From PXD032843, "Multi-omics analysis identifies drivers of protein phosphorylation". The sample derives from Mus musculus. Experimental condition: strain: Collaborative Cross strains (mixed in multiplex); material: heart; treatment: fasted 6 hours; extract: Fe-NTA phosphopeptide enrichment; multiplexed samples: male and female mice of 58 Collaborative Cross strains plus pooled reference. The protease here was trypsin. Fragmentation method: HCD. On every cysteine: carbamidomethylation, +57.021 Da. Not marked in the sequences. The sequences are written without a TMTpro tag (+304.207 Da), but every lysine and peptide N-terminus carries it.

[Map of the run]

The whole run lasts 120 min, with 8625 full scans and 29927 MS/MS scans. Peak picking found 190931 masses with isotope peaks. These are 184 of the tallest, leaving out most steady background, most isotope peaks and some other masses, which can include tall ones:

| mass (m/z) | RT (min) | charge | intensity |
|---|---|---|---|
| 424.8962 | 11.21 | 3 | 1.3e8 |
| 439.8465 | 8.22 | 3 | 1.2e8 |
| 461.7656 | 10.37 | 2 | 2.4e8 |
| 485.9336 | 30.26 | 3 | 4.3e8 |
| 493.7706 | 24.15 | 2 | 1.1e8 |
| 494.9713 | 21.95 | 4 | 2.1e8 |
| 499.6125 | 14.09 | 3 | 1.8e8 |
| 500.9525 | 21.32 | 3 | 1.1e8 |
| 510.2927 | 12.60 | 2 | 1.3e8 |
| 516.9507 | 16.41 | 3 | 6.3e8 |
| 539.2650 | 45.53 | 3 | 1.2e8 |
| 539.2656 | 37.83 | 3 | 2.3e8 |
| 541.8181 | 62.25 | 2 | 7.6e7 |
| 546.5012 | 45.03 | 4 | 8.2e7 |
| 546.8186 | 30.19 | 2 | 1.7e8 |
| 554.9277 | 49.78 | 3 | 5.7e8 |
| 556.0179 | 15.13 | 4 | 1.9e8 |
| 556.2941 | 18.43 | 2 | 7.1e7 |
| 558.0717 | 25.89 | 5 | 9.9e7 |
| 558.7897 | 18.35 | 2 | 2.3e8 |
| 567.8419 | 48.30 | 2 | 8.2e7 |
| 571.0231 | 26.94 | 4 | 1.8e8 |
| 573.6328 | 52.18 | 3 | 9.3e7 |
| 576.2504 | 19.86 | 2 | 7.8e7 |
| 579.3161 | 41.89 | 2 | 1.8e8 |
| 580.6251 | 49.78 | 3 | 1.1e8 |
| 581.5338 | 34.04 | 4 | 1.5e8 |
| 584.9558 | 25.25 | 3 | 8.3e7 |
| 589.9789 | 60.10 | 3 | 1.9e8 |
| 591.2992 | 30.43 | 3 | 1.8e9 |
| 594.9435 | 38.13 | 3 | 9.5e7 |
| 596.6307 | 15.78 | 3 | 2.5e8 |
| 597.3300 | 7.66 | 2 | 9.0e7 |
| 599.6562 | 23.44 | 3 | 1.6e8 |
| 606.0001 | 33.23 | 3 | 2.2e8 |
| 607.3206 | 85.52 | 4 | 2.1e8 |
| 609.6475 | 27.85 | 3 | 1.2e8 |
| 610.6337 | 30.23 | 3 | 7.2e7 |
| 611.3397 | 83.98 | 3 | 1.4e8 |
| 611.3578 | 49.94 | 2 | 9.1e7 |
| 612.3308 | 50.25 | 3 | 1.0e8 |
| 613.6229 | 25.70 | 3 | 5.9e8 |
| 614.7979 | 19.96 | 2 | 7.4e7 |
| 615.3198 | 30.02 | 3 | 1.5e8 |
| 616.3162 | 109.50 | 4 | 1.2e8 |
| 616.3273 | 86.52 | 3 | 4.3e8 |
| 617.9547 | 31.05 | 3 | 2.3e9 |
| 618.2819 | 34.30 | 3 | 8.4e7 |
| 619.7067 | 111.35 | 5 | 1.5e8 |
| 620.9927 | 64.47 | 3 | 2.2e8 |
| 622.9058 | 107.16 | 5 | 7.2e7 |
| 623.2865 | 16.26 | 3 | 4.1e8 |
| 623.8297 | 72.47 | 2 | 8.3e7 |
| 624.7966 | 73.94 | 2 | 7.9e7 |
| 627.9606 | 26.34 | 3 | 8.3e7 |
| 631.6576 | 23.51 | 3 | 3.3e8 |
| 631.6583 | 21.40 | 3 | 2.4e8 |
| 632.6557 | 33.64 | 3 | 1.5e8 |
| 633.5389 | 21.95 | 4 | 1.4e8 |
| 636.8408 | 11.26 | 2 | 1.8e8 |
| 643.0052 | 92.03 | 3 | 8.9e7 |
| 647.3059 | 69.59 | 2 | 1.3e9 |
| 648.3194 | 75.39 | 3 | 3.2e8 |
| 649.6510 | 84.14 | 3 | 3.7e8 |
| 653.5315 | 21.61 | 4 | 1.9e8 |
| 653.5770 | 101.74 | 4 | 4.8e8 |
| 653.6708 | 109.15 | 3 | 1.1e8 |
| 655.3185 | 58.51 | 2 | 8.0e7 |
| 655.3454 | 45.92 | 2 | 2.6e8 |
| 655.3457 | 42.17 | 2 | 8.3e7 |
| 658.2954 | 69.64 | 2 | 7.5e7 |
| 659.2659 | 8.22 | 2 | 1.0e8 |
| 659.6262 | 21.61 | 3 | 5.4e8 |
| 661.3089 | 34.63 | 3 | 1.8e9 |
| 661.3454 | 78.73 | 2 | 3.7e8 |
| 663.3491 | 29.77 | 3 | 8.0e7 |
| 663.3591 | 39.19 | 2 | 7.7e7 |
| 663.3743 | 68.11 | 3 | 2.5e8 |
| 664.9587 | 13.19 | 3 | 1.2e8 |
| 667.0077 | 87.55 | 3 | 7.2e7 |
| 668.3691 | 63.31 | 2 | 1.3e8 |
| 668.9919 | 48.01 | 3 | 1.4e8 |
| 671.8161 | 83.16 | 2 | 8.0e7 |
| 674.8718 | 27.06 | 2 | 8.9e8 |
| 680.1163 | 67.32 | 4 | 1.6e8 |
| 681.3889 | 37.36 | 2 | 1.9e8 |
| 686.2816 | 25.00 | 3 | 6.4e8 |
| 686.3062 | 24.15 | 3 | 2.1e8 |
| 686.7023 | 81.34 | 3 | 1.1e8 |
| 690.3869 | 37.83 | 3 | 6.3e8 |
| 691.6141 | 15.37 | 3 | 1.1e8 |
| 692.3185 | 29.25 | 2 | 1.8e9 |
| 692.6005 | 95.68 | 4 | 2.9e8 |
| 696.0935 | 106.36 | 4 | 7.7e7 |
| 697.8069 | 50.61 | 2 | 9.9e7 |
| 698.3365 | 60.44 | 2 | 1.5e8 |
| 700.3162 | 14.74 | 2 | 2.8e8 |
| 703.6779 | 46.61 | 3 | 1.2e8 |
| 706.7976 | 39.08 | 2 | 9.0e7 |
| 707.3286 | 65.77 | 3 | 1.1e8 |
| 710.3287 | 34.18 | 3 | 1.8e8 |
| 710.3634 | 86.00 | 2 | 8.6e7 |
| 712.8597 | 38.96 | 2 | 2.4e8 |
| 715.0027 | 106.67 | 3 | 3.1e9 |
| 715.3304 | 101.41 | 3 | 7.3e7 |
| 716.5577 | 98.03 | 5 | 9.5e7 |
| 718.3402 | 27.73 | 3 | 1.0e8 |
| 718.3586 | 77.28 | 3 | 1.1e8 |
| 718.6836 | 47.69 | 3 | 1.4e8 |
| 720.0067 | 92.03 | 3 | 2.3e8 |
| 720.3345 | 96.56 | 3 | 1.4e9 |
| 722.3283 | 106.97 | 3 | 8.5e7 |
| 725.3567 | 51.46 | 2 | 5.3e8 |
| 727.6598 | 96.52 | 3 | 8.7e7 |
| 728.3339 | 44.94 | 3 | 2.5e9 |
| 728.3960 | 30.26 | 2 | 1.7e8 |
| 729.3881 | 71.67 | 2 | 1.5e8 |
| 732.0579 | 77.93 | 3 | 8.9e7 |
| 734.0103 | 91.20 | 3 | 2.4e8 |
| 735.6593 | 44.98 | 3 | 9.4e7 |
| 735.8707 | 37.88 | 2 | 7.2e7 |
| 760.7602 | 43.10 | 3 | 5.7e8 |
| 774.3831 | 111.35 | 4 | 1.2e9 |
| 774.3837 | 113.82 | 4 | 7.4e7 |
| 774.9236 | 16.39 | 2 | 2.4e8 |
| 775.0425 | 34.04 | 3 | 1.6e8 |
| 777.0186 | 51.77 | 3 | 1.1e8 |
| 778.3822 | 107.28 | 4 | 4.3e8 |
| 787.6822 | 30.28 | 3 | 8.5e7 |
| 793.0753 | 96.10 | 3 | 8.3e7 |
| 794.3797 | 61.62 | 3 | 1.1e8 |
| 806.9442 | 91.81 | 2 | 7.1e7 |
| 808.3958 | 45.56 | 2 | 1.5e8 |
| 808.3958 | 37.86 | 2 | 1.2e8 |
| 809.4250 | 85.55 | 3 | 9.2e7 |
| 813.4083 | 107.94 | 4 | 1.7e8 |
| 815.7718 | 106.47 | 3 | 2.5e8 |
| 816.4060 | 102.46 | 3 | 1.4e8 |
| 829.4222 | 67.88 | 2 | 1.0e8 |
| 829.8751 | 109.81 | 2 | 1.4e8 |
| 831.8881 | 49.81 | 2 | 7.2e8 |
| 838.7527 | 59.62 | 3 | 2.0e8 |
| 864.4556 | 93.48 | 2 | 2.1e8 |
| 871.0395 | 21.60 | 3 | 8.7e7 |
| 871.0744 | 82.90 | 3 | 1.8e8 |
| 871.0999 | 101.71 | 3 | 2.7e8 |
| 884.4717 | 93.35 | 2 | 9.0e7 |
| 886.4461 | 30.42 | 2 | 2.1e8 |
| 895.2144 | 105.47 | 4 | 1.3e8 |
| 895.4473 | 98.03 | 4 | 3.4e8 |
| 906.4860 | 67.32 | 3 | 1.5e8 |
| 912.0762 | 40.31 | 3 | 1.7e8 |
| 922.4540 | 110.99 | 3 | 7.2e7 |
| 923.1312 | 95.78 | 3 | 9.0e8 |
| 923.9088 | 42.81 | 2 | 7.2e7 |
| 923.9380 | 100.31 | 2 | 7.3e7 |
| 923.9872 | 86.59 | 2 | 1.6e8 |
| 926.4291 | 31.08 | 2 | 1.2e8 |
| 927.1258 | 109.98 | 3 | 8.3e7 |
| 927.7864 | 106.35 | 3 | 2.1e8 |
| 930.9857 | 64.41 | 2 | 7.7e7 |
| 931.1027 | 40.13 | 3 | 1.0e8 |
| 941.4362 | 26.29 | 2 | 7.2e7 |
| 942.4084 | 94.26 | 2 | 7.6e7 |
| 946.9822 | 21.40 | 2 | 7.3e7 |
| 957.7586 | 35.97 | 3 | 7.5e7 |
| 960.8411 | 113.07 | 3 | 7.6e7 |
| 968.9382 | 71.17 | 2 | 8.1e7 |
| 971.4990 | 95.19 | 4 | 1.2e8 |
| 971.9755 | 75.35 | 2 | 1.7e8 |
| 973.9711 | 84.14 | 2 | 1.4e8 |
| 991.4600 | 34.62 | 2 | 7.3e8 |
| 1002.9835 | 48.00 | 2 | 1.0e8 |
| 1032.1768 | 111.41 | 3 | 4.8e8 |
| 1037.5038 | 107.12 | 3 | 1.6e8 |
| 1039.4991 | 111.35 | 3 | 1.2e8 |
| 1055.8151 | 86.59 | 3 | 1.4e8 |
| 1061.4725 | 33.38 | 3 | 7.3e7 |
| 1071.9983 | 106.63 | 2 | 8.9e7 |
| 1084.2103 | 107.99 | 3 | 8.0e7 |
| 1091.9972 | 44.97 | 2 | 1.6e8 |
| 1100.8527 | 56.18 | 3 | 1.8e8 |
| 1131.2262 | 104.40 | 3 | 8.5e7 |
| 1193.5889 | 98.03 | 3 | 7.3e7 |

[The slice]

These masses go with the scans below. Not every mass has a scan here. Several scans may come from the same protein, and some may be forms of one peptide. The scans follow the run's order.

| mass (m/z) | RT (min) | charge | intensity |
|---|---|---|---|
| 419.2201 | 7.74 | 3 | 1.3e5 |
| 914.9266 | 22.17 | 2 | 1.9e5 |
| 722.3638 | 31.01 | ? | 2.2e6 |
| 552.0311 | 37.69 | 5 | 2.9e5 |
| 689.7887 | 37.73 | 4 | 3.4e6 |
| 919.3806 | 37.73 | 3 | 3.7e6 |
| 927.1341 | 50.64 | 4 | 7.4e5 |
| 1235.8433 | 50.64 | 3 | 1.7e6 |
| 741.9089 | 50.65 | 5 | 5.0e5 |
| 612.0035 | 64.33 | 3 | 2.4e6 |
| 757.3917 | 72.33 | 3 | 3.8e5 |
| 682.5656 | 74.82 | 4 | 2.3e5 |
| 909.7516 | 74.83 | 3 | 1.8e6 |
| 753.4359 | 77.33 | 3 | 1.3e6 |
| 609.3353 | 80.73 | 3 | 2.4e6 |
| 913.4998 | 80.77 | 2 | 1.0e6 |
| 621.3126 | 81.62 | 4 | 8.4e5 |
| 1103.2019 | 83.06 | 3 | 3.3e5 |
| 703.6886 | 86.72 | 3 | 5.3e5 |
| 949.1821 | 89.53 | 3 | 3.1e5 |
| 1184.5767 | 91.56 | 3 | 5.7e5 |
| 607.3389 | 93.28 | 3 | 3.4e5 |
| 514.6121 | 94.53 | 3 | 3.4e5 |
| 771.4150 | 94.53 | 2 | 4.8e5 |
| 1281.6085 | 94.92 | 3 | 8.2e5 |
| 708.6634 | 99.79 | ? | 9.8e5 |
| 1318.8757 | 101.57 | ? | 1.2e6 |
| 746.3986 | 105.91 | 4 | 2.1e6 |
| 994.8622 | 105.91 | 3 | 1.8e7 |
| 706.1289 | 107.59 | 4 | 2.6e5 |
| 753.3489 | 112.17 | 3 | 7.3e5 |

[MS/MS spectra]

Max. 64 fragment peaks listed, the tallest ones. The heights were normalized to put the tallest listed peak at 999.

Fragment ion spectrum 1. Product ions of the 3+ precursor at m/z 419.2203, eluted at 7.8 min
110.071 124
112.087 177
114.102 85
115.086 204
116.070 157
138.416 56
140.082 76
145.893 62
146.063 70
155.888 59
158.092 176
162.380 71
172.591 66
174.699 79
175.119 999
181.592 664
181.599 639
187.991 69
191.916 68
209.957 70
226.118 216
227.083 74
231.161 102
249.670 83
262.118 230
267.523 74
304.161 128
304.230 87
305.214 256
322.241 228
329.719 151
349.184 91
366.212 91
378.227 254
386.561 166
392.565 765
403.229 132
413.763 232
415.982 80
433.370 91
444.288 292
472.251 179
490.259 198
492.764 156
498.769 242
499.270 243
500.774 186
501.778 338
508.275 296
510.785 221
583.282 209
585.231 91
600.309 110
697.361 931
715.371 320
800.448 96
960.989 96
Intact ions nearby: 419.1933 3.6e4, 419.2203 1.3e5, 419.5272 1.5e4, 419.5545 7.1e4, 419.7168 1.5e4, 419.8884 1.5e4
Shortlist: unknown

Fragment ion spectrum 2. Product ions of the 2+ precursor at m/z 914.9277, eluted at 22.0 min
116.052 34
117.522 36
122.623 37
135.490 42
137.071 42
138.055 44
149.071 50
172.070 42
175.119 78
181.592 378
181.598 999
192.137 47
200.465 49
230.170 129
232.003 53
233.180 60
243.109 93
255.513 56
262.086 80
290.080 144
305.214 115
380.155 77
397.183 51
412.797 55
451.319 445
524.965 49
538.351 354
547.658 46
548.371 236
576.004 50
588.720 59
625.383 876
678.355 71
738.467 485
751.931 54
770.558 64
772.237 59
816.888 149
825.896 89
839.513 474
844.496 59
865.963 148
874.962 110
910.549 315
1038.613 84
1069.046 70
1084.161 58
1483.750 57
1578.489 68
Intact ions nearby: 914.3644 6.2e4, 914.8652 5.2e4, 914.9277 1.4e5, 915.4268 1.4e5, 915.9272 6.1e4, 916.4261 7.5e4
Shortlist: no reliable match

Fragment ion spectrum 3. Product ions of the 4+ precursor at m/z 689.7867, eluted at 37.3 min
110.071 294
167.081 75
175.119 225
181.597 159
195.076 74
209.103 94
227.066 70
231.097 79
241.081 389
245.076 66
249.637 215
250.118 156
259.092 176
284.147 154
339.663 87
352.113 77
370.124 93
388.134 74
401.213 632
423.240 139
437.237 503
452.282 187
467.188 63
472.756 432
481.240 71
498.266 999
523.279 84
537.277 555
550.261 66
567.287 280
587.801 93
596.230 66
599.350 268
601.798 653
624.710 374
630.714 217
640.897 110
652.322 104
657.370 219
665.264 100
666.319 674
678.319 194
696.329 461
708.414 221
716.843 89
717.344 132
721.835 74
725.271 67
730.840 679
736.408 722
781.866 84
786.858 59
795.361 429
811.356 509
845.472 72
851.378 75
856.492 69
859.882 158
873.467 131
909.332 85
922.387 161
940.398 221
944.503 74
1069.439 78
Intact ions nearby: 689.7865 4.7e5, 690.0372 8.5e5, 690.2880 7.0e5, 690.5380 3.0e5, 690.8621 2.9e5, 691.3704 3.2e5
Shortlist:
- FFHHAEEEEEEEDES(+79.97)PPER (near certain)
From: Inositol hexakisphosphate and diphosphoinositol-pentakisphosphate kinase (Ppip5k2, E9Q9J4)
Labelled peaks: [(110.07, "H immonium"), (175.12, "y1"), (209.10, "internal HA"), (227.07, "internal ED-H2O"), (231.10, "internal EE-CO"), (241.08, "internal EE-H2O"), (245.08, "internal ED"), (249.64, "y4++"), (259.09, "internal EE"), (284.15, "y5-H3PO4++"), (370.12, "internal EEE-H2O"), (388.13, "internal EEE"), (401.21, "y3"), (437.24, "b4++"), (452.28, "b1"), (467.19, "internal HAEE"), (472.76, "b5++"), (481.24, "y4-NH3"), (498.27, "y4"), (537.28, "b6++"), (567.29, "y5-H3PO4"), (599.35, "b2"), (601.80, "b7++"), (665.26, "y5"), (666.32, "b8++"), (696.33, "y6-H3PO4"), (708.41, "a3"), (721.84, "b9-H2O++"), (730.84, "b9++"), (736.41, "b3"), (795.36, "b10++"), (811.36, "y7-H3PO4"), (845.47, "a4"), (859.88, "b11++"), (873.47, "b4"), (909.33, "y7"), (940.40, "y8-H3PO4"), (944.50, "b5"), (1069.44, "y9-H3PO4")]

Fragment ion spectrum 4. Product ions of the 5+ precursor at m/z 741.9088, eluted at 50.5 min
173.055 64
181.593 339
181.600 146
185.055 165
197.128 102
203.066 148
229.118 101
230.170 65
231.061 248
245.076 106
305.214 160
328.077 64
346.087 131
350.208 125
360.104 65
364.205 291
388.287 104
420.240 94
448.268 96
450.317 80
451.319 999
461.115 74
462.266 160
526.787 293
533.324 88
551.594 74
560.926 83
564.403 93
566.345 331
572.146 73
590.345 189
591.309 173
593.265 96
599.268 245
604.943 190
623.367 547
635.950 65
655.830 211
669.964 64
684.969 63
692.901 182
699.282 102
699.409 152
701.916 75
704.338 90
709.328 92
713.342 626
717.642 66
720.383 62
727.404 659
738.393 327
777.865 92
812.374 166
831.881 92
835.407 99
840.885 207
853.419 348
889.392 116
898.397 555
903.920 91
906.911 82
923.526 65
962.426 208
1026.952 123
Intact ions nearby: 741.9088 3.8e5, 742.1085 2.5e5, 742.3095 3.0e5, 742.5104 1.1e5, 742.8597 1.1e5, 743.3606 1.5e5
Shortlist:
- DLGHPVEEEDES(+79.97)GDQEDDDDEIDDGDK (near certain)
From: General vesicular transport factor p115 (Uso1, Q9Z1Z0)
Labelled peaks: [(173.06, "internal GD"), (197.13, "internal PV"), (203.07, "internal DD-CO"), (229.12, "internal VE"), (231.06, "internal DD"), (245.08, "internal ED"), (305.21, "tag ion"), (346.09, "internal DDD"), (360.10, "internal EDD"), (364.21, "b4++"), (420.24, "b1"), (451.32, "y1"), (461.12, "internal DDDD"), (462.27, "b6++"), (526.79, "b7++"), (533.32, "b2"), (566.35, "y2"), (590.35, "b3"), (591.31, "b8++"), (623.37, "y3"), (655.83, "b9++"), (699.28, "internal PVEEED"), (699.41, "a4"), (704.34, "b10-H2O++"), (713.34, "b10++"), (720.38, "y4-H2O"), (727.40, "b4"), (738.39, "y4"), (777.87, "b11++"), (812.37, "b12-H3PO4++"), (835.41, "y5-H2O"), (840.89, "b13-H3PO4++"), (853.42, "y5"), (898.40, "b14-H3PO4++"), (923.53, "b6"), (962.43, "b15-H3PO4++"), (1026.95, "b16-H3PO4++")]

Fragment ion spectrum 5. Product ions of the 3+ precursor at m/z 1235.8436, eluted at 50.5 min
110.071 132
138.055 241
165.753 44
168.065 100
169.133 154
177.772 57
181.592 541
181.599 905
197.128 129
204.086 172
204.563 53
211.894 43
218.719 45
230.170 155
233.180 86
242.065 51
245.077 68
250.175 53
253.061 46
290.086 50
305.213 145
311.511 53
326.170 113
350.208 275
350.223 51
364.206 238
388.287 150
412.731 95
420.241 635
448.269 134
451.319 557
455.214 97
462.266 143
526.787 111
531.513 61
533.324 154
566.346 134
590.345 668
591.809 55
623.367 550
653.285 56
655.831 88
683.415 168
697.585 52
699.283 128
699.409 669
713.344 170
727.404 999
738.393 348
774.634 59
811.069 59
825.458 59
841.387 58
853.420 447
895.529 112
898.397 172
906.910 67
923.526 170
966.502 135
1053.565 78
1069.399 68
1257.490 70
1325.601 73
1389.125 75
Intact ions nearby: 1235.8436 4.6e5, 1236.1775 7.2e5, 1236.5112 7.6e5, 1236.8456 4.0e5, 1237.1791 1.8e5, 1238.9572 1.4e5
The same neutral mass as scan 4, at another charge and at about the same time. Shared peaks include scan 4's b7++, b9++, b10++, y1, y2, y3, y4 and y5.
Shortlist:
- DLGHPVEEEDES(+79.97)GDQEDDDDEIDDGDK (near certain)
From: General vesicular transport factor p115 (Uso1, Q9Z1Z0)
Labelled peaks: [(110.07, "H immonium"), (169.13, "internal PV-CO"), (197.13, "internal PV"), (245.08, "internal ED"), (305.21, "tag ion"), (326.17, "internal PVE"), (364.21, "b4++"), (412.73, "b5++"), (420.24, "b1"), (451.32, "y1"), (455.21, "internal PVEE"), (462.27, "b6++"), (526.79, "b7++"), (533.32, "b2"), (566.35, "y2"), (590.35, "b3"), (623.37, "y3"), (655.83, "b9++"), (699.28, "internal PVEEED"), (699.41, "a4"), (713.34, "b10++"), (727.40, "b4"), (738.39, "y4"), (853.42, "y5"), (895.53, "a6"), (898.40, "b14-H3PO4++"), (923.53, "b6"), (966.50, "y6"), (1325.60, "y9")]

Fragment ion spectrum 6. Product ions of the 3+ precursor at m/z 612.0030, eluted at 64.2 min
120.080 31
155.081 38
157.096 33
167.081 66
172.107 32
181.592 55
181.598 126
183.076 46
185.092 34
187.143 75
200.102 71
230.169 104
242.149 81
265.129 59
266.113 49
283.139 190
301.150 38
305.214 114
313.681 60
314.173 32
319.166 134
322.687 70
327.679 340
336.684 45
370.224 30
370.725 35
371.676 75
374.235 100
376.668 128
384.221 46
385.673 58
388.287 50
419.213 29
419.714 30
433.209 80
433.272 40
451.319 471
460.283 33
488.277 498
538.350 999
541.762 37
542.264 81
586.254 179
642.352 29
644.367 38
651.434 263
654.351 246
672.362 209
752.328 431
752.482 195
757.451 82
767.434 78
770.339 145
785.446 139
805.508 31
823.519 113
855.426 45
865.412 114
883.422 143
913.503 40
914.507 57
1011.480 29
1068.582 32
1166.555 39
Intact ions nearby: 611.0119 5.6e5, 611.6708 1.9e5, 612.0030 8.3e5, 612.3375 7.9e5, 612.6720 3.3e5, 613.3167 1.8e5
Shortlist:
- S(+79.97)NPSIQATLSK (near certain)
From: CREB-regulated transcription coactivator 3 (Crtc3, Q91X84)
Labelled peaks: [(157.10, "internal PS-CO"), (167.08, "internal PS-H2O"), (172.11, "internal QA-CO"), (185.09, "internal PS"), (200.10, "internal QA"), (242.15, "internal IQ"), (283.14, "internal QAT-H2O"), (301.15, "internal QAT"), (305.21, "tag ion"), (451.32, "y1"), (488.28, "b2-H3PO4"), (538.35, "y2"), (586.25, "b2"), (651.43, "y3"), (672.36, "b4-H3PO4"), (752.33, "b4-H2O"), (752.48, "y4"), (770.34, "b4"), (785.45, "b5-H3PO4"), (805.51, "y5-H2O"), (823.52, "y5"), (855.43, "a5"), (865.41, "b5-H2O"), (883.42, "b5"), (913.50, "b6-H3PO4"), (1011.48, "b6")]

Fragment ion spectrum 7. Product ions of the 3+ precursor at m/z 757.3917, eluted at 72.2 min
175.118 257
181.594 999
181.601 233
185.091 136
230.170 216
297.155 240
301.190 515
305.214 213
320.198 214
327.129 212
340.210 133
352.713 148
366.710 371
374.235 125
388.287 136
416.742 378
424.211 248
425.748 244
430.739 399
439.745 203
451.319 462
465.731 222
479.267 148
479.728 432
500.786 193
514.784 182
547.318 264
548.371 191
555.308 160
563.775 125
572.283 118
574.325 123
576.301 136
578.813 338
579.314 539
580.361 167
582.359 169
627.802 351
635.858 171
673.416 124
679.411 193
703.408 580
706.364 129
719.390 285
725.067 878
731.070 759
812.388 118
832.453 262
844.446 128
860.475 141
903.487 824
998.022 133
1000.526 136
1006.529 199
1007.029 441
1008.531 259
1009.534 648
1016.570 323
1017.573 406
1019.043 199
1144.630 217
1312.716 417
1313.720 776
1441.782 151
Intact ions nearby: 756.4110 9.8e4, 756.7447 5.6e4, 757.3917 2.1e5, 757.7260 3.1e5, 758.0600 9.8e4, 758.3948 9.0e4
Shortlist:
- RAS(+79.97)MQPAQIAEGVGITTR (near certain)
From: Nuclear mitotic apparatus protein 1 (Numa1, E9Q7G0)
Labelled peaks: [(175.12, "y1"), (297.16, "internal QPA"), (301.19, "b3-H3PO4++"), (305.21, "tag ion"), (366.71, "b4-H3PO4++"), (430.74, "b5-H3PO4++"), (479.27, "b6-H3PO4++"), (479.73, "b5++"), (514.78, "b7-H3PO4++"), (547.32, "y5"), (563.78, "b7++"), (578.81, "b8-H3PO4++"), (627.80, "b8++"), (703.41, "y7"), (832.45, "y8"), (860.48, "b5-H3PO4"), (903.49, "y9"), (1016.57, "y10"), (1017.57, "y10 isotope"), (1144.63, "y11"), (1312.72, "y13")]

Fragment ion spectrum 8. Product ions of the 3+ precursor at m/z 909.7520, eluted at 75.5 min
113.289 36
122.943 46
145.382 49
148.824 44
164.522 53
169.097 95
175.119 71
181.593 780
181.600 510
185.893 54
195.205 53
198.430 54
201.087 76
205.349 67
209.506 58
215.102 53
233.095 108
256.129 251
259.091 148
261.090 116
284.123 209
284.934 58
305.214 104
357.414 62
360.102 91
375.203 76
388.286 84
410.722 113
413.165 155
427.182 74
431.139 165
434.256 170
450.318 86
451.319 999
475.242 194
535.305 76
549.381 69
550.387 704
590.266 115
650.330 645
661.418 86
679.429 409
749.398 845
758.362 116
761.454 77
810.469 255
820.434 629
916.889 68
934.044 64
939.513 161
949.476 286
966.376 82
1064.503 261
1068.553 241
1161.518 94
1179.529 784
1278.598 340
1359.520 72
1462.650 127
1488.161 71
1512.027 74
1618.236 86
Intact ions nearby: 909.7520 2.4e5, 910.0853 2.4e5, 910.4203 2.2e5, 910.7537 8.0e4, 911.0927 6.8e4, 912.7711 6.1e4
Shortlist:
- ETDVAEDDVDS(+79.97)VEEMEVK (near certain)
From: Pre-rRNA-processing protein TSR2 homolog (Tsr2, H7BWY8)
Labelled peaks: [(201.09, "internal AE"), (215.10, "internal DV"), (233.10, "internal EM-CO"), (259.09, "internal EE"), (261.09, "internal EM"), (305.21, "tag ion"), (360.10, "internal EDD"), (431.14, "internal AEDD"), (434.26, "b1"), (451.32, "y1"), (535.31, "b2"), (550.39, "y2"), (650.33, "b3"), (661.42, "y3-H2O"), (679.43, "y3"), (749.40, "b4"), (810.47, "y4"), (820.43, "b5"), (939.51, "y5"), (949.48, "b6"), (1064.50, "b7"), (1068.55, "y6"), (1161.52, "b8-H2O"), (1179.53, "b8"), (1278.60, "b9"), (1462.65, "b11-H3PO4")]

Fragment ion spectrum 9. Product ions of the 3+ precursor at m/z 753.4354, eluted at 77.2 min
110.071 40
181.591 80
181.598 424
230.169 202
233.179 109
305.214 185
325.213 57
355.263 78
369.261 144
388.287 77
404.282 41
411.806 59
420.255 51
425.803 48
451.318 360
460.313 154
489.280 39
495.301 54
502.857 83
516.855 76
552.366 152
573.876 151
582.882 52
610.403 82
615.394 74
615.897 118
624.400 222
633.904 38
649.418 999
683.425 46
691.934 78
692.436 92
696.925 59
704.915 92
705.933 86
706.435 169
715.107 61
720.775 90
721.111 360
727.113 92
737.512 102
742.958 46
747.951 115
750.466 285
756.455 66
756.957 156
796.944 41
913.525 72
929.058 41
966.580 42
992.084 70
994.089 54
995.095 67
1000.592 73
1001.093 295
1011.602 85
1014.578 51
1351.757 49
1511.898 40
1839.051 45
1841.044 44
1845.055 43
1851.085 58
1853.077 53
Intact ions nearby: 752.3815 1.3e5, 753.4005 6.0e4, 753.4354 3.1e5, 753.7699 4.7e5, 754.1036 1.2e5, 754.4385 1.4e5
Shortlist:
- KIS(+79.97)LNTYTPTK (near certain)
From: Inositol hexakisphosphate and diphosphoinositol-pentakisphosphate kinase (Ppip5k2, E9Q9J4)
Labelled peaks: [(305.21, "tag ion"), (325.21, "y3++"), (369.26, "b1++"), (425.80, "b2++"), (451.32, "y1"), (460.31, "b3-H3PO4++"), (516.86, "b4-H3PO4++"), (552.37, "y2"), (573.88, "b5-H3PO4++"), (624.40, "b6-H3PO4++"), (649.42, "y3"), (705.93, "b7-H3PO4++"), (720.78, "precursor-H3PO4+++"), (737.51, "b1"), (750.47, "y4"), (756.46, "b8-H3PO4++"), (913.53, "y5"), (1014.58, "y6"), (1511.90, "b8-H3PO4")]

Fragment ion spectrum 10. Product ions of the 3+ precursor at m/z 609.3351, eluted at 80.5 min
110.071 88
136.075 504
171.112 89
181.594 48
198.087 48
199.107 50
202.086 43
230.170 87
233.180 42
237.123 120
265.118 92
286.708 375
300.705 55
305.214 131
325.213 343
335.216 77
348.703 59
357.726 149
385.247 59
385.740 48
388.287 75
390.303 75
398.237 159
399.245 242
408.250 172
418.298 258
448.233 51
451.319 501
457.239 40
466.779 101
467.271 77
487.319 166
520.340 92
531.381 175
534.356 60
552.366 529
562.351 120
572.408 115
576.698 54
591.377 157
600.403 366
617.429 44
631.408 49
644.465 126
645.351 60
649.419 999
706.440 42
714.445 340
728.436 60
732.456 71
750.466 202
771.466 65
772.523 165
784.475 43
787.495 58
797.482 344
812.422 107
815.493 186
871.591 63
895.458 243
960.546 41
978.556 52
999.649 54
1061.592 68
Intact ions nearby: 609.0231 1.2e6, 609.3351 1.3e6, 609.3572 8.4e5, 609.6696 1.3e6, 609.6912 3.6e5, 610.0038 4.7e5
Compared with scan 9, this peptide measures about 432.30 Da lighter. The peaks in common include scan 9's y1, y2, y3, y3++ and y4.
Shortlist:
- IS(+79.97)LNTYTPTK (near certain)
From: Inositol hexakisphosphate and diphosphoinositol-pentakisphosphate kinase (Ppip5k2, E9Q9J4)
Labelled peaks: [(136.08, "Y immonium"), (171.11, "internal TP-CO"), (199.11, "internal TP"), (237.12, "internal TY-CO"), (265.12, "internal TY"), (305.21, "tag ion"), (325.21, "y3++"), (390.30, "a1"), (418.30, "b1"), (451.32, "y1"), (487.32, "b2-H3PO4"), (534.36, "y2-H2O"), (552.37, "y2"), (600.40, "b3-H3PO4"), (631.41, "y3-H2O"), (649.42, "y3"), (714.45, "b4-H3PO4"), (732.46, "y4-H2O"), (750.47, "y4"), (812.42, "b4"), (815.49, "b5-H3PO4"), (895.46, "b5-H2O"), (978.56, "b6-H3PO4")]

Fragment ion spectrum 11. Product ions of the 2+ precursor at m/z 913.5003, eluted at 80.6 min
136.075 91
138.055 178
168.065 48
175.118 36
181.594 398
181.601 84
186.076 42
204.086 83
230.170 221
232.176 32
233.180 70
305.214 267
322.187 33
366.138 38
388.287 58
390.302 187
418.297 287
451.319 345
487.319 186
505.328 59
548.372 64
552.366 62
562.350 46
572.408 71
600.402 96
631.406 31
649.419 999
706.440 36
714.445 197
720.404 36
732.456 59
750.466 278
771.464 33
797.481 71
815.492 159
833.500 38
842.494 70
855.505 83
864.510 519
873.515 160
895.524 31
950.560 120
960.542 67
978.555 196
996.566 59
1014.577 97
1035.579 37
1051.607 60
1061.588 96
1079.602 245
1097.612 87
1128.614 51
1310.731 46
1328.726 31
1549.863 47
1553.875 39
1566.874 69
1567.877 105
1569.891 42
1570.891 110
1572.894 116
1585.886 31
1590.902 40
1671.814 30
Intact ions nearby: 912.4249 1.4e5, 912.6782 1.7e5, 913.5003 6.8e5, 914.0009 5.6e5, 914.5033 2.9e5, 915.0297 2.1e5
Same neutral mass as scan 10, in a different charge state and at about the same time. Recurring here: scan 10's b1, y1, y2, y3 and y4.
Shortlist:
- IS(+79.97)LNTYTPTK (near certain)
From: Inositol hexakisphosphate and diphosphoinositol-pentakisphosphate kinase (Ppip5k2, E9Q9J4)
Labelled peaks: [(136.08, "Y immonium"), (305.21, "tag ion"), (390.30, "a1"), (418.30, "b1"), (451.32, "y1"), (487.32, "b2-H3PO4"), (552.37, "y2"), (600.40, "b3-H3PO4"), (631.41, "y3-H2O"), (649.42, "y3"), (714.45, "b4-H3PO4"), (732.46, "y4-H2O"), (750.47, "y4"), (815.49, "b5-H3PO4"), (864.51, "precursor-H3PO4++"), (895.52, "y5-H2O"), (978.56, "b6-H3PO4"), (996.57, "y6-H2O"), (1014.58, "y6"), (1079.60, "b7-H3PO4"), (1128.61, "y7"), (1310.73, "y9-H3PO4")]

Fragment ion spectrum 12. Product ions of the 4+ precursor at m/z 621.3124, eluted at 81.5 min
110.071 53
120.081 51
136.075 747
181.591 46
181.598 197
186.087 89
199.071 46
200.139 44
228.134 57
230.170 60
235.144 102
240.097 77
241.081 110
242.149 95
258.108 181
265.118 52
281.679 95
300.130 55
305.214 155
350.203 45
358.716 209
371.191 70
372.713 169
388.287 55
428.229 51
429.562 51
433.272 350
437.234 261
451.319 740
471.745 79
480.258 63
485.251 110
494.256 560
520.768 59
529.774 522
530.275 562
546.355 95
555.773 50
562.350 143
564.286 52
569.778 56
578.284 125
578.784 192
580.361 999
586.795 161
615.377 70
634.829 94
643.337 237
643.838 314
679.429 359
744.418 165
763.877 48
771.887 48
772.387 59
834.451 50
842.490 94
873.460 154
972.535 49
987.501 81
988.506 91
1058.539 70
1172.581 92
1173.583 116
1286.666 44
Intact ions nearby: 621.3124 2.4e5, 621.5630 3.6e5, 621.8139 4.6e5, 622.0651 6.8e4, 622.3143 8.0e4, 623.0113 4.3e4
Shortlist:
- QLS(+79.97)EENANLQEYVEK (near certain)
From: Microtubule-associated tumor suppressor candidate 2 homolog (Mtus2, Q3UHD3)
Labelled peaks: [(136.08, "Y immonium"), (186.09, "internal NA"), (200.14, "internal NL-CO"), (228.13, "internal NL"), (240.10, "internal QE-H2O"), (242.15, "internal LQ"), (258.11, "internal QE"), (281.68, "y2-H2O++"), (300.13, "internal NAN"), (305.21, "tag ion"), (371.19, "internal LQE"), (433.27, "b1"), (451.32, "y1"), (546.36, "b2"), (562.35, "y2-H2O"), (580.36, "y2"), (615.38, "b3-H3PO4"), (679.43, "y3"), (744.42, "b4-H3PO4"), (842.49, "y4"), (873.46, "b5-H3PO4"), (987.50, "b6-H3PO4"), (988.51, "b6-H3PO4 isotope"), (1058.54, "b7-H3PO4"), (1172.58, "b8-H3PO4"), (1173.58, "b8-H3PO4 isotope")]

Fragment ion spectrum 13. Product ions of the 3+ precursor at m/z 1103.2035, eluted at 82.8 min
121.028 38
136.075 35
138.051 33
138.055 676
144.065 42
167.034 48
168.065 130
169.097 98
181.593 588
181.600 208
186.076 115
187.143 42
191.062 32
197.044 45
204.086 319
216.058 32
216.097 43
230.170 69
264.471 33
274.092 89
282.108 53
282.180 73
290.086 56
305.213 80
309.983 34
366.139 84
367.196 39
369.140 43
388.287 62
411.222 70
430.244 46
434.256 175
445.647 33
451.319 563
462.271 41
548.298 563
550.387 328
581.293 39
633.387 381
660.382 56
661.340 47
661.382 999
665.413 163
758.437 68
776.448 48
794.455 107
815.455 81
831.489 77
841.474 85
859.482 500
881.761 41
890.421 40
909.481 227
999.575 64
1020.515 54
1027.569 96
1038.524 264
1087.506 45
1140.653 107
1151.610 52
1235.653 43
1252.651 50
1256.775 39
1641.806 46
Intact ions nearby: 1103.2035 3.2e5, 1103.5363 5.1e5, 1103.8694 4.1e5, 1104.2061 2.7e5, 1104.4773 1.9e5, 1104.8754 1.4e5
Shortlist:
- ENIPTPALES(+79.97)TESSNTTIEDEDVK (likely)
- ENIPTPALEST(+79.97)ESSNTTIEDEDVK (long shot)
- ENIPTPALESTES(+79.97)SNTTIEDEDVK (long shot)
- ENIPTPALESTESS(+79.97)NTTIEDEDVK (long shot)
From: Calcium/calmodulin-dependent protein kinase II, delta (Camk2d, F6RWZ9)
Labelled peaks (top candidate): [(169.10, "internal PA"), (216.10, "internal NT"), (282.18, "internal PAL"), (305.21, "tag ion"), (367.20, "internal PTPA"), (411.22, "internal PALE"), (434.26, "b1"), (451.32, "y1"), (548.30, "b2"), (550.39, "y2"), (633.39, "a3"), (661.38, "b3"), (665.41, "y3"), (758.44, "b4"), (776.45, "y4-H2O"), (794.46, "y4"), (831.49, "a5"), (841.47, "b5-H2O"), (859.48, "b5"), (909.48, "y5"), (999.58, "a7"), (1020.52, "y6-H2O"), (1027.57, "b7"), (1038.52, "y6"), (1140.65, "b8"), (1151.61, "y7"), (1252.65, "y8"), (1641.81, "y12")]

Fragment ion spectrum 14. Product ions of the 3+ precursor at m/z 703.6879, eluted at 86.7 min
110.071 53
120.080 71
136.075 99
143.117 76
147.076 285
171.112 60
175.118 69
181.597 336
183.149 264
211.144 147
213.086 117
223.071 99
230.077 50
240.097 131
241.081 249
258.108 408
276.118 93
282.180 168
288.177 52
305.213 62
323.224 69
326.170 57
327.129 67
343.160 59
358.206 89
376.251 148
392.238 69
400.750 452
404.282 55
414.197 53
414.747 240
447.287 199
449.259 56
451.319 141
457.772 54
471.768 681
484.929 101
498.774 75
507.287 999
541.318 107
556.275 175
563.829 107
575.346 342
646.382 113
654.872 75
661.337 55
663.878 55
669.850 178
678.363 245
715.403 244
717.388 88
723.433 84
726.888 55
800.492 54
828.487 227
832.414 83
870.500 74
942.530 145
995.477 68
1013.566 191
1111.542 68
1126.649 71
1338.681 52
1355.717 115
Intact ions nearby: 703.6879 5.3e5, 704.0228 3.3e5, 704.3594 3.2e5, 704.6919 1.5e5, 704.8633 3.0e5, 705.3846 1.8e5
Shortlist:
- AAQAS(+79.97)LNALNDPIAVEQ (near certain)
From: Utrophin (Utrn, E9Q6R7)
Labelled peaks: [(147.08, "y1"), (258.11, "y2-H2O"), (276.12, "y2"), (282.18, "internal PIA"), (305.21, "tag ion"), (326.17, "internal DPI"), (327.13, "internal NDP"), (343.16, "internal LND"), (376.25, "b1"), (414.20, "internal ALND"), (447.29, "b2"), (575.35, "b3"), (646.38, "b4"), (715.40, "b5-H3PO4"), (828.49, "b6-H3PO4"), (942.53, "b7-H3PO4"), (1013.57, "b8-H3PO4"), (1111.54, "b8"), (1126.65, "b9-H3PO4"), (1338.68, "b10"), (1355.72, "b11-H3PO4")]

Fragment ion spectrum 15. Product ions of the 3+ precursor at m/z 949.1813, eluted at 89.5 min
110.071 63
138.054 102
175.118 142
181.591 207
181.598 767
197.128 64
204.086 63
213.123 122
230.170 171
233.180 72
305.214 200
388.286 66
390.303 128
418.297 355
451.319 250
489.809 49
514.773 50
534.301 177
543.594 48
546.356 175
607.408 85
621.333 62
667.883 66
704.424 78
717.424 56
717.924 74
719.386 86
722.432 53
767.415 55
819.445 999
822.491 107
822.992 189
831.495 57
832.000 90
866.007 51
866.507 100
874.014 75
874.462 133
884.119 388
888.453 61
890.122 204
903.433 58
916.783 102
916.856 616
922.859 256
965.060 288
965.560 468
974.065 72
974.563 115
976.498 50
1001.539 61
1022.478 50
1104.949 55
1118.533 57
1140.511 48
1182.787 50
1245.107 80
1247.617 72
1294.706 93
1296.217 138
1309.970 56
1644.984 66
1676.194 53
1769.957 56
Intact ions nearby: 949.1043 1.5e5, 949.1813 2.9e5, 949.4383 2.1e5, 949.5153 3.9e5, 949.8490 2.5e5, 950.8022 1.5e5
Shortlist:
- LQTGDPTSPIKLSPT(+79.97)SPVYR (toss-up)
- LQTGDPTSPIKLSPTS(+79.97)PVYR (long shot)
- LQTGDPTSPIKLS(+79.97)PTSPVYR (long shot)
From: Microtubule-associated tumor suppressor candidate 2 homolog (Mtus2, Q3UHD3)
Labelled peaks (top candidate): [(175.12, "y1"), (305.21, "tag ion"), (390.30, "a1"), (418.30, "b1"), (534.30, "y4"), (546.36, "b2"), (621.33, "y5"), (704.42, "b4"), (717.42, "y10-H3PO4++"), (717.92, "y10-H3PO4++ isotope"), (819.45, "b5"), (822.49, "y12-H3PO4++"), (822.99, "y12-H3PO4++ isotope"), (866.01, "y13-H3PO4++"), (866.51, "y13-H3PO4++ isotope"), (874.01, "b11++"), (888.45, "y8-H3PO4"), (965.06, "b13-H2O++"), (965.56, "b13-NH3++"), (974.07, "b13++"), (974.56, "b13++ isotope"), (1001.54, "y9-H3PO4")]

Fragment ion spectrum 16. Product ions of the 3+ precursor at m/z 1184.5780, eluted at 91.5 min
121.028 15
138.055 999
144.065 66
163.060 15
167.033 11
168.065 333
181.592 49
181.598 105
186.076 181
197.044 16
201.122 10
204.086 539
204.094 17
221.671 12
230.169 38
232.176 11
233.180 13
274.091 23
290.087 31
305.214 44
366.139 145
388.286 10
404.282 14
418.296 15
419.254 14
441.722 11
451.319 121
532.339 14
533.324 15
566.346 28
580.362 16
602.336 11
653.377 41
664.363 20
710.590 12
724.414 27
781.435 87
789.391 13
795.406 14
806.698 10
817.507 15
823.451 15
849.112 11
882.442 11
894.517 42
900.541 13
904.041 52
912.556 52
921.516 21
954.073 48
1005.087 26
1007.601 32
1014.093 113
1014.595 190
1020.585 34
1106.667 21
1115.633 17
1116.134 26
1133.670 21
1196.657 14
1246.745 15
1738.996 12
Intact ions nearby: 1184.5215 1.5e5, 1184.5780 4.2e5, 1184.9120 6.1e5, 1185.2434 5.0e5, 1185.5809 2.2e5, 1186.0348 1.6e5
Shortlist:
- NLSVVILGASDK, glycosylated (about 1728 Da of glycan, composition uncertain) (very likely)
From: Cadherin-13 (Cdh13, Q9WTR5)
Labelled peaks: [(138.06, "HexNAc fragment"), (144.07, "HexNAc fragment"), (168.07, "HexNAc-2H2O"), (186.08, "HexNAc-H2O"), (201.12, "internal LS"), (204.09, "HexNAc"), (305.21, "tag ion"), (366.14, "HexHexNAc"), (419.25, "b1"), (451.32, "y1"), (532.34, "b2"), (566.35, "y2"), (653.38, "y3"), (724.41, "y4"), (781.44, "y5"), (817.51, "b5"), (894.52, "y6"), (912.56, "Y0++"), (1007.60, "y7"), (1014.09, "Y1++"), (1014.60, "Y1++ isotope"), (1106.67, "y8"), (1115.63, "Y2++"), (1116.13, "Y2++ isotope"), (1196.66, "Y3++")]

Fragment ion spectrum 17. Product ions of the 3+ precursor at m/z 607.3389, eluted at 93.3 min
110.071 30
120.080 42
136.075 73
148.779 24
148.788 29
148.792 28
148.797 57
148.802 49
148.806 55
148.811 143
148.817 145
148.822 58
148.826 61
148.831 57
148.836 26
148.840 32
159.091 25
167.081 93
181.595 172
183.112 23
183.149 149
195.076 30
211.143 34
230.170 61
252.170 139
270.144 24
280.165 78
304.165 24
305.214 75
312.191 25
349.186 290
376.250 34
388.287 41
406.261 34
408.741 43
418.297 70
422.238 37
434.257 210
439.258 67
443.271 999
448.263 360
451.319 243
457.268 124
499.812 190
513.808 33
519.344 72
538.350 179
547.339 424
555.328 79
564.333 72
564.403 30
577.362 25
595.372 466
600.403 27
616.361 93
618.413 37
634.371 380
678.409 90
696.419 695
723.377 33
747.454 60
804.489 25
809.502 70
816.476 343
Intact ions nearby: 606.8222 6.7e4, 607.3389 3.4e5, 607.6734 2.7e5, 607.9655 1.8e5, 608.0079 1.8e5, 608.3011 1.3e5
Shortlist:
- ELSLS(+79.97)PITGSK (near certain)
From: Protein Wiz (Wiz, O88286)
Labelled peaks: [(183.15, "internal PI-CO"), (211.14, "internal PI"), (305.21, "tag ion"), (312.19, "internal PIT"), (406.26, "a1"), (434.26, "b1"), (451.32, "y1"), (519.34, "a2"), (538.35, "y2"), (547.34, "b2"), (577.36, "y3-H2O"), (595.37, "y3"), (616.36, "b3-H2O"), (634.37, "b3"), (678.41, "y4-H2O"), (696.42, "y4"), (747.45, "b4"), (809.50, "y5"), (816.48, "b5-H3PO4")]

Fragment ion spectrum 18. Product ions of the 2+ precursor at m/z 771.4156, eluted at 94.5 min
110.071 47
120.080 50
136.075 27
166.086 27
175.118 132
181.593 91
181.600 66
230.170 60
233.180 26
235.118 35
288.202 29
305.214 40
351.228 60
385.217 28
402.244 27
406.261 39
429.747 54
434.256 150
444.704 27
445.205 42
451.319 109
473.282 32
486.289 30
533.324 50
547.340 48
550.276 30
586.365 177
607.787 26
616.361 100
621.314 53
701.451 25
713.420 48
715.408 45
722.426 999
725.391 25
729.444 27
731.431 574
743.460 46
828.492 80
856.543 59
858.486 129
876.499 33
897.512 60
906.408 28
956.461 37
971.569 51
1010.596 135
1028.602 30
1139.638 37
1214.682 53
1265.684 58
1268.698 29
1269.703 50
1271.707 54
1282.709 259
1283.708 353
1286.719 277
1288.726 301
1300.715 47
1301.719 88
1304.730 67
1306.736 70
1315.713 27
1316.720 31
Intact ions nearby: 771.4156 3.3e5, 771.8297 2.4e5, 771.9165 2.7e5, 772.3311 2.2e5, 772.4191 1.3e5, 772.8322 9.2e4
Shortlist:
- ELS(+79.97)IELANIR (near certain)
From: Microtubule-associated tumor suppressor candidate 2 homolog (Mtus2, Q3UHD3)
Labelled peaks: [(175.12, "y1"), (288.20, "y2"), (305.21, "tag ion"), (385.22, "y3-NH3"), (402.24, "y3"), (406.26, "a1"), (434.26, "b1"), (473.28, "y4"), (547.34, "b2"), (586.37, "y5"), (616.36, "b3-H3PO4"), (715.41, "y6"), (722.43, "precursor-H3PO4++"), (729.44, "b4-H3PO4"), (828.49, "y7"), (858.49, "b5-H3PO4"), (897.51, "y8-H3PO4"), (956.46, "b5"), (971.57, "b6-H3PO4"), (1010.60, "y9-H3PO4")]

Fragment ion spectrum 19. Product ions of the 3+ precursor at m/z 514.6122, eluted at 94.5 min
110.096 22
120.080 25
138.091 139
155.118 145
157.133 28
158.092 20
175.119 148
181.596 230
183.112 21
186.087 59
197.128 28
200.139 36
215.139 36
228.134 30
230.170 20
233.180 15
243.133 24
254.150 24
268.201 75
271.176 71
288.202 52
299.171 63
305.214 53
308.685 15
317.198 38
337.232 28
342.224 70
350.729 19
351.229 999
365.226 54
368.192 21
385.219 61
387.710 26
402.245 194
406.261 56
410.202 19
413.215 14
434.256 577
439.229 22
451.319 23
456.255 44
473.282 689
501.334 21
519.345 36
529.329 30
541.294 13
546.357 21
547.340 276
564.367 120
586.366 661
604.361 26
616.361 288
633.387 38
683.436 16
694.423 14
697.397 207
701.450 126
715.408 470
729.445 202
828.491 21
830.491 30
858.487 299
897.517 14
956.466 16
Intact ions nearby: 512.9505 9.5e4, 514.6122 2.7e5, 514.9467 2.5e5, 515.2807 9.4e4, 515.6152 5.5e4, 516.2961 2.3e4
The same neutral mass as scan 18, in a different charge state and at about the same time. Recurring here: that scan's b5, y1, y2, y3, y4, y5, y6 and y7.
Shortlist:
- ELS(+79.97)IELANIR (near certain)
From: Microtubule-associated tumor suppressor candidate 2 homolog (Mtus2, Q3UHD3)
Labelled peaks: [(158.09, "y1-NH3"), (175.12, "y1"), (186.09, "internal AN"), (200.14, "internal NI-CO"), (215.14, "internal IE-CO"), (228.13, "internal NI"), (243.13, "internal IE"), (271.18, "y2-NH3"), (288.20, "y2"), (299.17, "internal LAN"), (305.21, "tag ion"), (385.22, "y3-NH3"), (402.25, "y3"), (406.26, "a1"), (434.26, "b1"), (456.26, "y4-NH3"), (473.28, "y4"), (519.35, "a2"), (529.33, "b2-H2O"), (547.34, "b2"), (586.37, "y5"), (616.36, "b3-H3PO4"), (697.40, "y6-H2O"), (715.41, "y6"), (729.45, "b4-H3PO4"), (828.49, "y7"), (858.49, "b5-H3PO4"), (897.52, "y8-H3PO4"), (956.47, "b5")]

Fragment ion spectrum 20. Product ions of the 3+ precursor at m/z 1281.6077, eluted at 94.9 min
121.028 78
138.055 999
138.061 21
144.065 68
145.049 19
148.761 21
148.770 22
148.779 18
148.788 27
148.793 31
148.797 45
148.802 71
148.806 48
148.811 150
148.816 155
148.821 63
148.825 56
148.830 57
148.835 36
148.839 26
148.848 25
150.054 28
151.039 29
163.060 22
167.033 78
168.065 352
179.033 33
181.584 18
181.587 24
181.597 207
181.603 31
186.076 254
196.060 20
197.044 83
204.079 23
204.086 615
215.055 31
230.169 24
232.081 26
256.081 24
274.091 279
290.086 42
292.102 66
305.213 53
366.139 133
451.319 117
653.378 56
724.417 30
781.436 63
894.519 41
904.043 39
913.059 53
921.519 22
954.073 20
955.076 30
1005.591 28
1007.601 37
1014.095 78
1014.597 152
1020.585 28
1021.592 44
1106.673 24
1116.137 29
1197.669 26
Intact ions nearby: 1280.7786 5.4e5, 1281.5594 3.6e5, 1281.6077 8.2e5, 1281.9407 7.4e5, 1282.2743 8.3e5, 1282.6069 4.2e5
Shortlist: unknown

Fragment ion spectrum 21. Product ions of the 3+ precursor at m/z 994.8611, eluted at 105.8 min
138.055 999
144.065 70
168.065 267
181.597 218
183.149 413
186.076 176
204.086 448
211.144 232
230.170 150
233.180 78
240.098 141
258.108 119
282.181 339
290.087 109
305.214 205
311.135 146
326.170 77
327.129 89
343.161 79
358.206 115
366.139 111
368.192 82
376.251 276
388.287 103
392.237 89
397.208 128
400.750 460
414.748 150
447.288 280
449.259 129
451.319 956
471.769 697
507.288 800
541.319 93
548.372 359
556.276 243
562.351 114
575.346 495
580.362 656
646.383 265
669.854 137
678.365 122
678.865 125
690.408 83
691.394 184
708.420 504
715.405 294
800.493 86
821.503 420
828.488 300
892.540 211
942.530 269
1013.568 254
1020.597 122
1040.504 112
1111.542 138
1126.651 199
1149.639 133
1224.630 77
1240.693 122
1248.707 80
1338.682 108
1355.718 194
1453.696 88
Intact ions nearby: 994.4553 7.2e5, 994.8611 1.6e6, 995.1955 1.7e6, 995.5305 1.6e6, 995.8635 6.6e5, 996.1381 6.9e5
Relative to scan 14, this peptide measures about 873.52 Da heavier. The peaks in common include scan 14's b1, b2, b3, b4, b8 and b10. Moved by the same mass: scan 14's y1 to 1020.60 (y6 here), y2 to 1149.64 (y7 here).
Shortlist:
- AAQAS(+79.97)LNALNDPIAVEQALQEK (near certain)
From: Utrophin (Utrn, E9Q6R7)
Labelled peaks: [(183.15, "internal PI-CO"), (211.14, "internal PI"), (240.10, "internal EQ-H2O"), (258.11, "internal EQ"), (282.18, "internal PIA"), (305.21, "tag ion"), (326.17, "internal DPI"), (327.13, "internal NDP"), (343.16, "internal LND"), (376.25, "b1"), (397.21, "internal DPIA"), (447.29, "b2"), (451.32, "y1"), (562.35, "y2-H2O"), (575.35, "b3"), (580.36, "y2"), (646.38, "b4"), (690.41, "y3-H2O"), (691.39, "y3-NH3"), (708.42, "y3"), (715.41, "b5-H3PO4"), (821.50, "y4"), (828.49, "b6-H3PO4"), (892.54, "y5"), (942.53, "b7-H3PO4"), (1013.57, "b8-H3PO4"), (1020.60, "y6"), (1040.50, "b7"), (1111.54, "b8"), (1126.65, "b9-H3PO4"), (1149.64, "y7"), (1224.63, "b9"), (1240.69, "b10-H3PO4"), (1248.71, "y8"), (1338.68, "b10"), (1355.72, "b11-H3PO4"), (1453.70, "b11")]

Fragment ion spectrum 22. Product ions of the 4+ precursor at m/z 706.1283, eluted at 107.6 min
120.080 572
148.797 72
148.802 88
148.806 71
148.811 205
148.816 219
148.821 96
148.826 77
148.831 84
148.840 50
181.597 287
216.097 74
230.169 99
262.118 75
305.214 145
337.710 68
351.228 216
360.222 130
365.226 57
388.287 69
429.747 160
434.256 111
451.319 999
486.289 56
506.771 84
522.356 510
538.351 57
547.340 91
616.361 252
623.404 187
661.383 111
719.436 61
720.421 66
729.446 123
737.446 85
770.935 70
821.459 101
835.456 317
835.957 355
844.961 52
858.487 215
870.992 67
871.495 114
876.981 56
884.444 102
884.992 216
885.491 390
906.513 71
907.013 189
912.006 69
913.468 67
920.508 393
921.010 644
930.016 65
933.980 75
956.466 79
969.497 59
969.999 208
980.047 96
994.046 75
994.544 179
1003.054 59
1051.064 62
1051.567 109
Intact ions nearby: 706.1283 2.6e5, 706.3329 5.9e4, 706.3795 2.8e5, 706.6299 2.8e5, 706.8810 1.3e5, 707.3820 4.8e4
Relative to scan 18, the neutral mass is about 1279.67 Da heavier. Shared peaks include that scan's b1, b2 and b5.
Shortlist:
- ELS(+79.97)IELANIRDEVAFNTAK (near certain)
From: Microtubule-associated tumor suppressor candidate 2 homolog (Mtus2, Q3UHD3)
Labelled peaks: [(120.08, "F immonium"), (216.10, "internal NT"), (262.12, "internal FN"), (305.21, "tag ion"), (360.22, "y4-H2O++"), (434.26, "b1"), (451.32, "y1"), (522.36, "y2"), (547.34, "b2"), (616.36, "b3-H3PO4"), (623.40, "y3"), (719.44, "y4-H2O"), (720.42, "y4-NH3"), (729.45, "b4-H3PO4"), (737.45, "y4"), (770.94, "b11-H3PO4++"), (835.46, "b12-H3PO4++"), (835.96, "b12-H3PO4++ isotope"), (858.49, "b5-H3PO4"), (876.98, "y13++"), (884.44, "b12++"), (884.99, "b13-H3PO4++"), (885.49, "b13-H3PO4++ isotope"), (920.51, "b14-H3PO4++"), (921.01, "b14-H3PO4++ isotope"), (933.98, "b13++"), (956.47, "b5"), (969.50, "b14++"), (994.05, "b15-H3PO4++"), (1051.06, "b16-H3PO4++"), (1051.57, "b16-H3PO4++ isotope")]

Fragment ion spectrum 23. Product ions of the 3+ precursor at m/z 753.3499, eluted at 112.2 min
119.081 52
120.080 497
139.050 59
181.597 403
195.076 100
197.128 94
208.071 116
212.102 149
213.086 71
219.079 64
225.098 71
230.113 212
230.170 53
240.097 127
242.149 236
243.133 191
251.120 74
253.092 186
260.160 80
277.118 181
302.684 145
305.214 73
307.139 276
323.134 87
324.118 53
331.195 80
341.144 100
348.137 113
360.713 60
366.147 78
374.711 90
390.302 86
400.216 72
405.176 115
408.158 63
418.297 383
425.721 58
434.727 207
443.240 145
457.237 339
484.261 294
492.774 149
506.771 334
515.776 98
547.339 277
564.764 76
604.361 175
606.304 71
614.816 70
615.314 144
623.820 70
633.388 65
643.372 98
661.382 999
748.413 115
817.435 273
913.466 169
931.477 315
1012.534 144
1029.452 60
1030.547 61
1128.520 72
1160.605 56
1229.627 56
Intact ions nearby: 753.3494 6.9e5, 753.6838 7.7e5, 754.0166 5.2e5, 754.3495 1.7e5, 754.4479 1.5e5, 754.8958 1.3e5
Shortlist:
- LEGGS(+79.97)S(+79.97)PAPGPIVAQEER (toss-up)
From: Proline-rich nuclear receptor coactivator 1 (Pnrc1, Q3TV95), if the peptide is right
Labelled peaks: [(305.21, "tag ion"), (390.30, "a1"), (418.30, "b1"), (547.34, "b2"), (604.36, "b3"), (623.82, "y12-NH3++"), (633.39, "a4"), (643.37, "b4-H2O"), (661.38, "b4")]

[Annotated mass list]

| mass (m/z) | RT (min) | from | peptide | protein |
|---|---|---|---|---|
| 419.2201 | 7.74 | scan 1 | not assigned | - |
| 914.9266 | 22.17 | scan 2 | not assigned | - |
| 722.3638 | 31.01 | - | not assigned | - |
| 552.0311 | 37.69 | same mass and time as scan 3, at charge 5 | FFHHAEEEEEEEDES(+79.97)PPER | Ppip5k2 |
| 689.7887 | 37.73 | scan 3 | FFHHAEEEEEEEDES(+79.97)PPER | Ppip5k2 |
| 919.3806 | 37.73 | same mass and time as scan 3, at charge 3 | FFHHAEEEEEEEDES(+79.97)PPER | Ppip5k2 |
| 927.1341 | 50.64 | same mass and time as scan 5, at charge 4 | DLGHPVEEEDES(+79.97)GDQEDDDDEIDDGDK | Uso1 |
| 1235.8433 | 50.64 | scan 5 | DLGHPVEEEDES(+79.97)GDQEDDDDEIDDGDK | Uso1 |
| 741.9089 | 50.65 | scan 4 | DLGHPVEEEDES(+79.97)GDQEDDDDEIDDGDK | Uso1 |
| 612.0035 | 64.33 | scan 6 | S(+79.97)NPSIQATLSK | Crtc3 |
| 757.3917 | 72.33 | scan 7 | RAS(+79.97)MQPAQIAEGVGITTR | Numa1 |
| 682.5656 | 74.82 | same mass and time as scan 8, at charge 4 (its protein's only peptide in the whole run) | ETDVAEDDVDS(+79.97)VEEMEVK | Tsr2 (rests on one peptide) |
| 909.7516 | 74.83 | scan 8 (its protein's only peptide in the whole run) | ETDVAEDDVDS(+79.97)VEEMEVK | Tsr2 (rests on one peptide) |
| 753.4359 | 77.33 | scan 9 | KIS(+79.97)LNTYTPTK | Ppip5k2 |
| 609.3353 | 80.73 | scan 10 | IS(+79.97)LNTYTPTK | Ppip5k2 |
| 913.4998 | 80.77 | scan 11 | IS(+79.97)LNTYTPTK | Ppip5k2 |
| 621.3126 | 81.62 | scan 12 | QLS(+79.97)EENANLQEYVEK | Mtus2 |
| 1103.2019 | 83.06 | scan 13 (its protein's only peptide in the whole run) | ENIPTPALES(+79.97)TESSNTTIEDEDVK (site uncertain) | Camk2d (rests on one peptide) |
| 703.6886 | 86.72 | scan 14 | AAQAS(+79.97)LNALNDPIAVEQ | Utrn |
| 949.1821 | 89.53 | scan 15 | LQTGDPTSPIKLSPT(+79.97)SPVYR (site uncertain) | Mtus2 |
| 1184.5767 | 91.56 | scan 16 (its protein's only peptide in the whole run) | NLSVVILGASDK, glycosylated (about 1728 Da of glycan, composition uncertain) | Cdh13 (rests on one peptide) |
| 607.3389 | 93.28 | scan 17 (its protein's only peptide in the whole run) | ELSLS(+79.97)PITGSK | Wiz (rests on one peptide) |
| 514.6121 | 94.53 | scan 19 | ELS(+79.97)IELANIR | Mtus2 |
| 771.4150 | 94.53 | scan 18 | ELS(+79.97)IELANIR | Mtus2 |
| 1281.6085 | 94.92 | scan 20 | not assigned | - |
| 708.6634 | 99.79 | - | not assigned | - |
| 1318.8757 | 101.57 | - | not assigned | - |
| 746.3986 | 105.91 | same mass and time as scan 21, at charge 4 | AAQAS(+79.97)LNALNDPIAVEQALQEK | Utrn |
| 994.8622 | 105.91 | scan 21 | AAQAS(+79.97)LNALNDPIAVEQALQEK | Utrn |
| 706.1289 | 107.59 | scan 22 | ELS(+79.97)IELANIRDEVAFNTAK | Mtus2 |
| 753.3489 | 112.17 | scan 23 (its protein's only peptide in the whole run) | LEGGS(+79.97)S(+79.97)PAPGPIVAQEER (uncertain) | Pnrc1, if the peptide is right (rests on one peptide) |

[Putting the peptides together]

- Scans 3, 9, 10 and 11: 3 peptides of Inositol hexakisphosphate and diphosphoinositol-pentakisphosphate kinase (Ppip5k2, E9Q9J4). These scans cover residues 24-42 and 1177-1187 of its 1242 residues.
- Scans 12, 15, 18, 19 and 22: 4 peptides of Microtubule-associated tumor suppressor candidate 2 homolog (Mtus2, Q3UHD3). These scans cover residues 1033-1051, 1284-1298 and 1317-1336 of its 1353 residues.
- Scans 14 and 21: 2 peptides of Utrophin (Utrn, E9Q6R7). These scans cover residues 929-950 of its 3430 residues.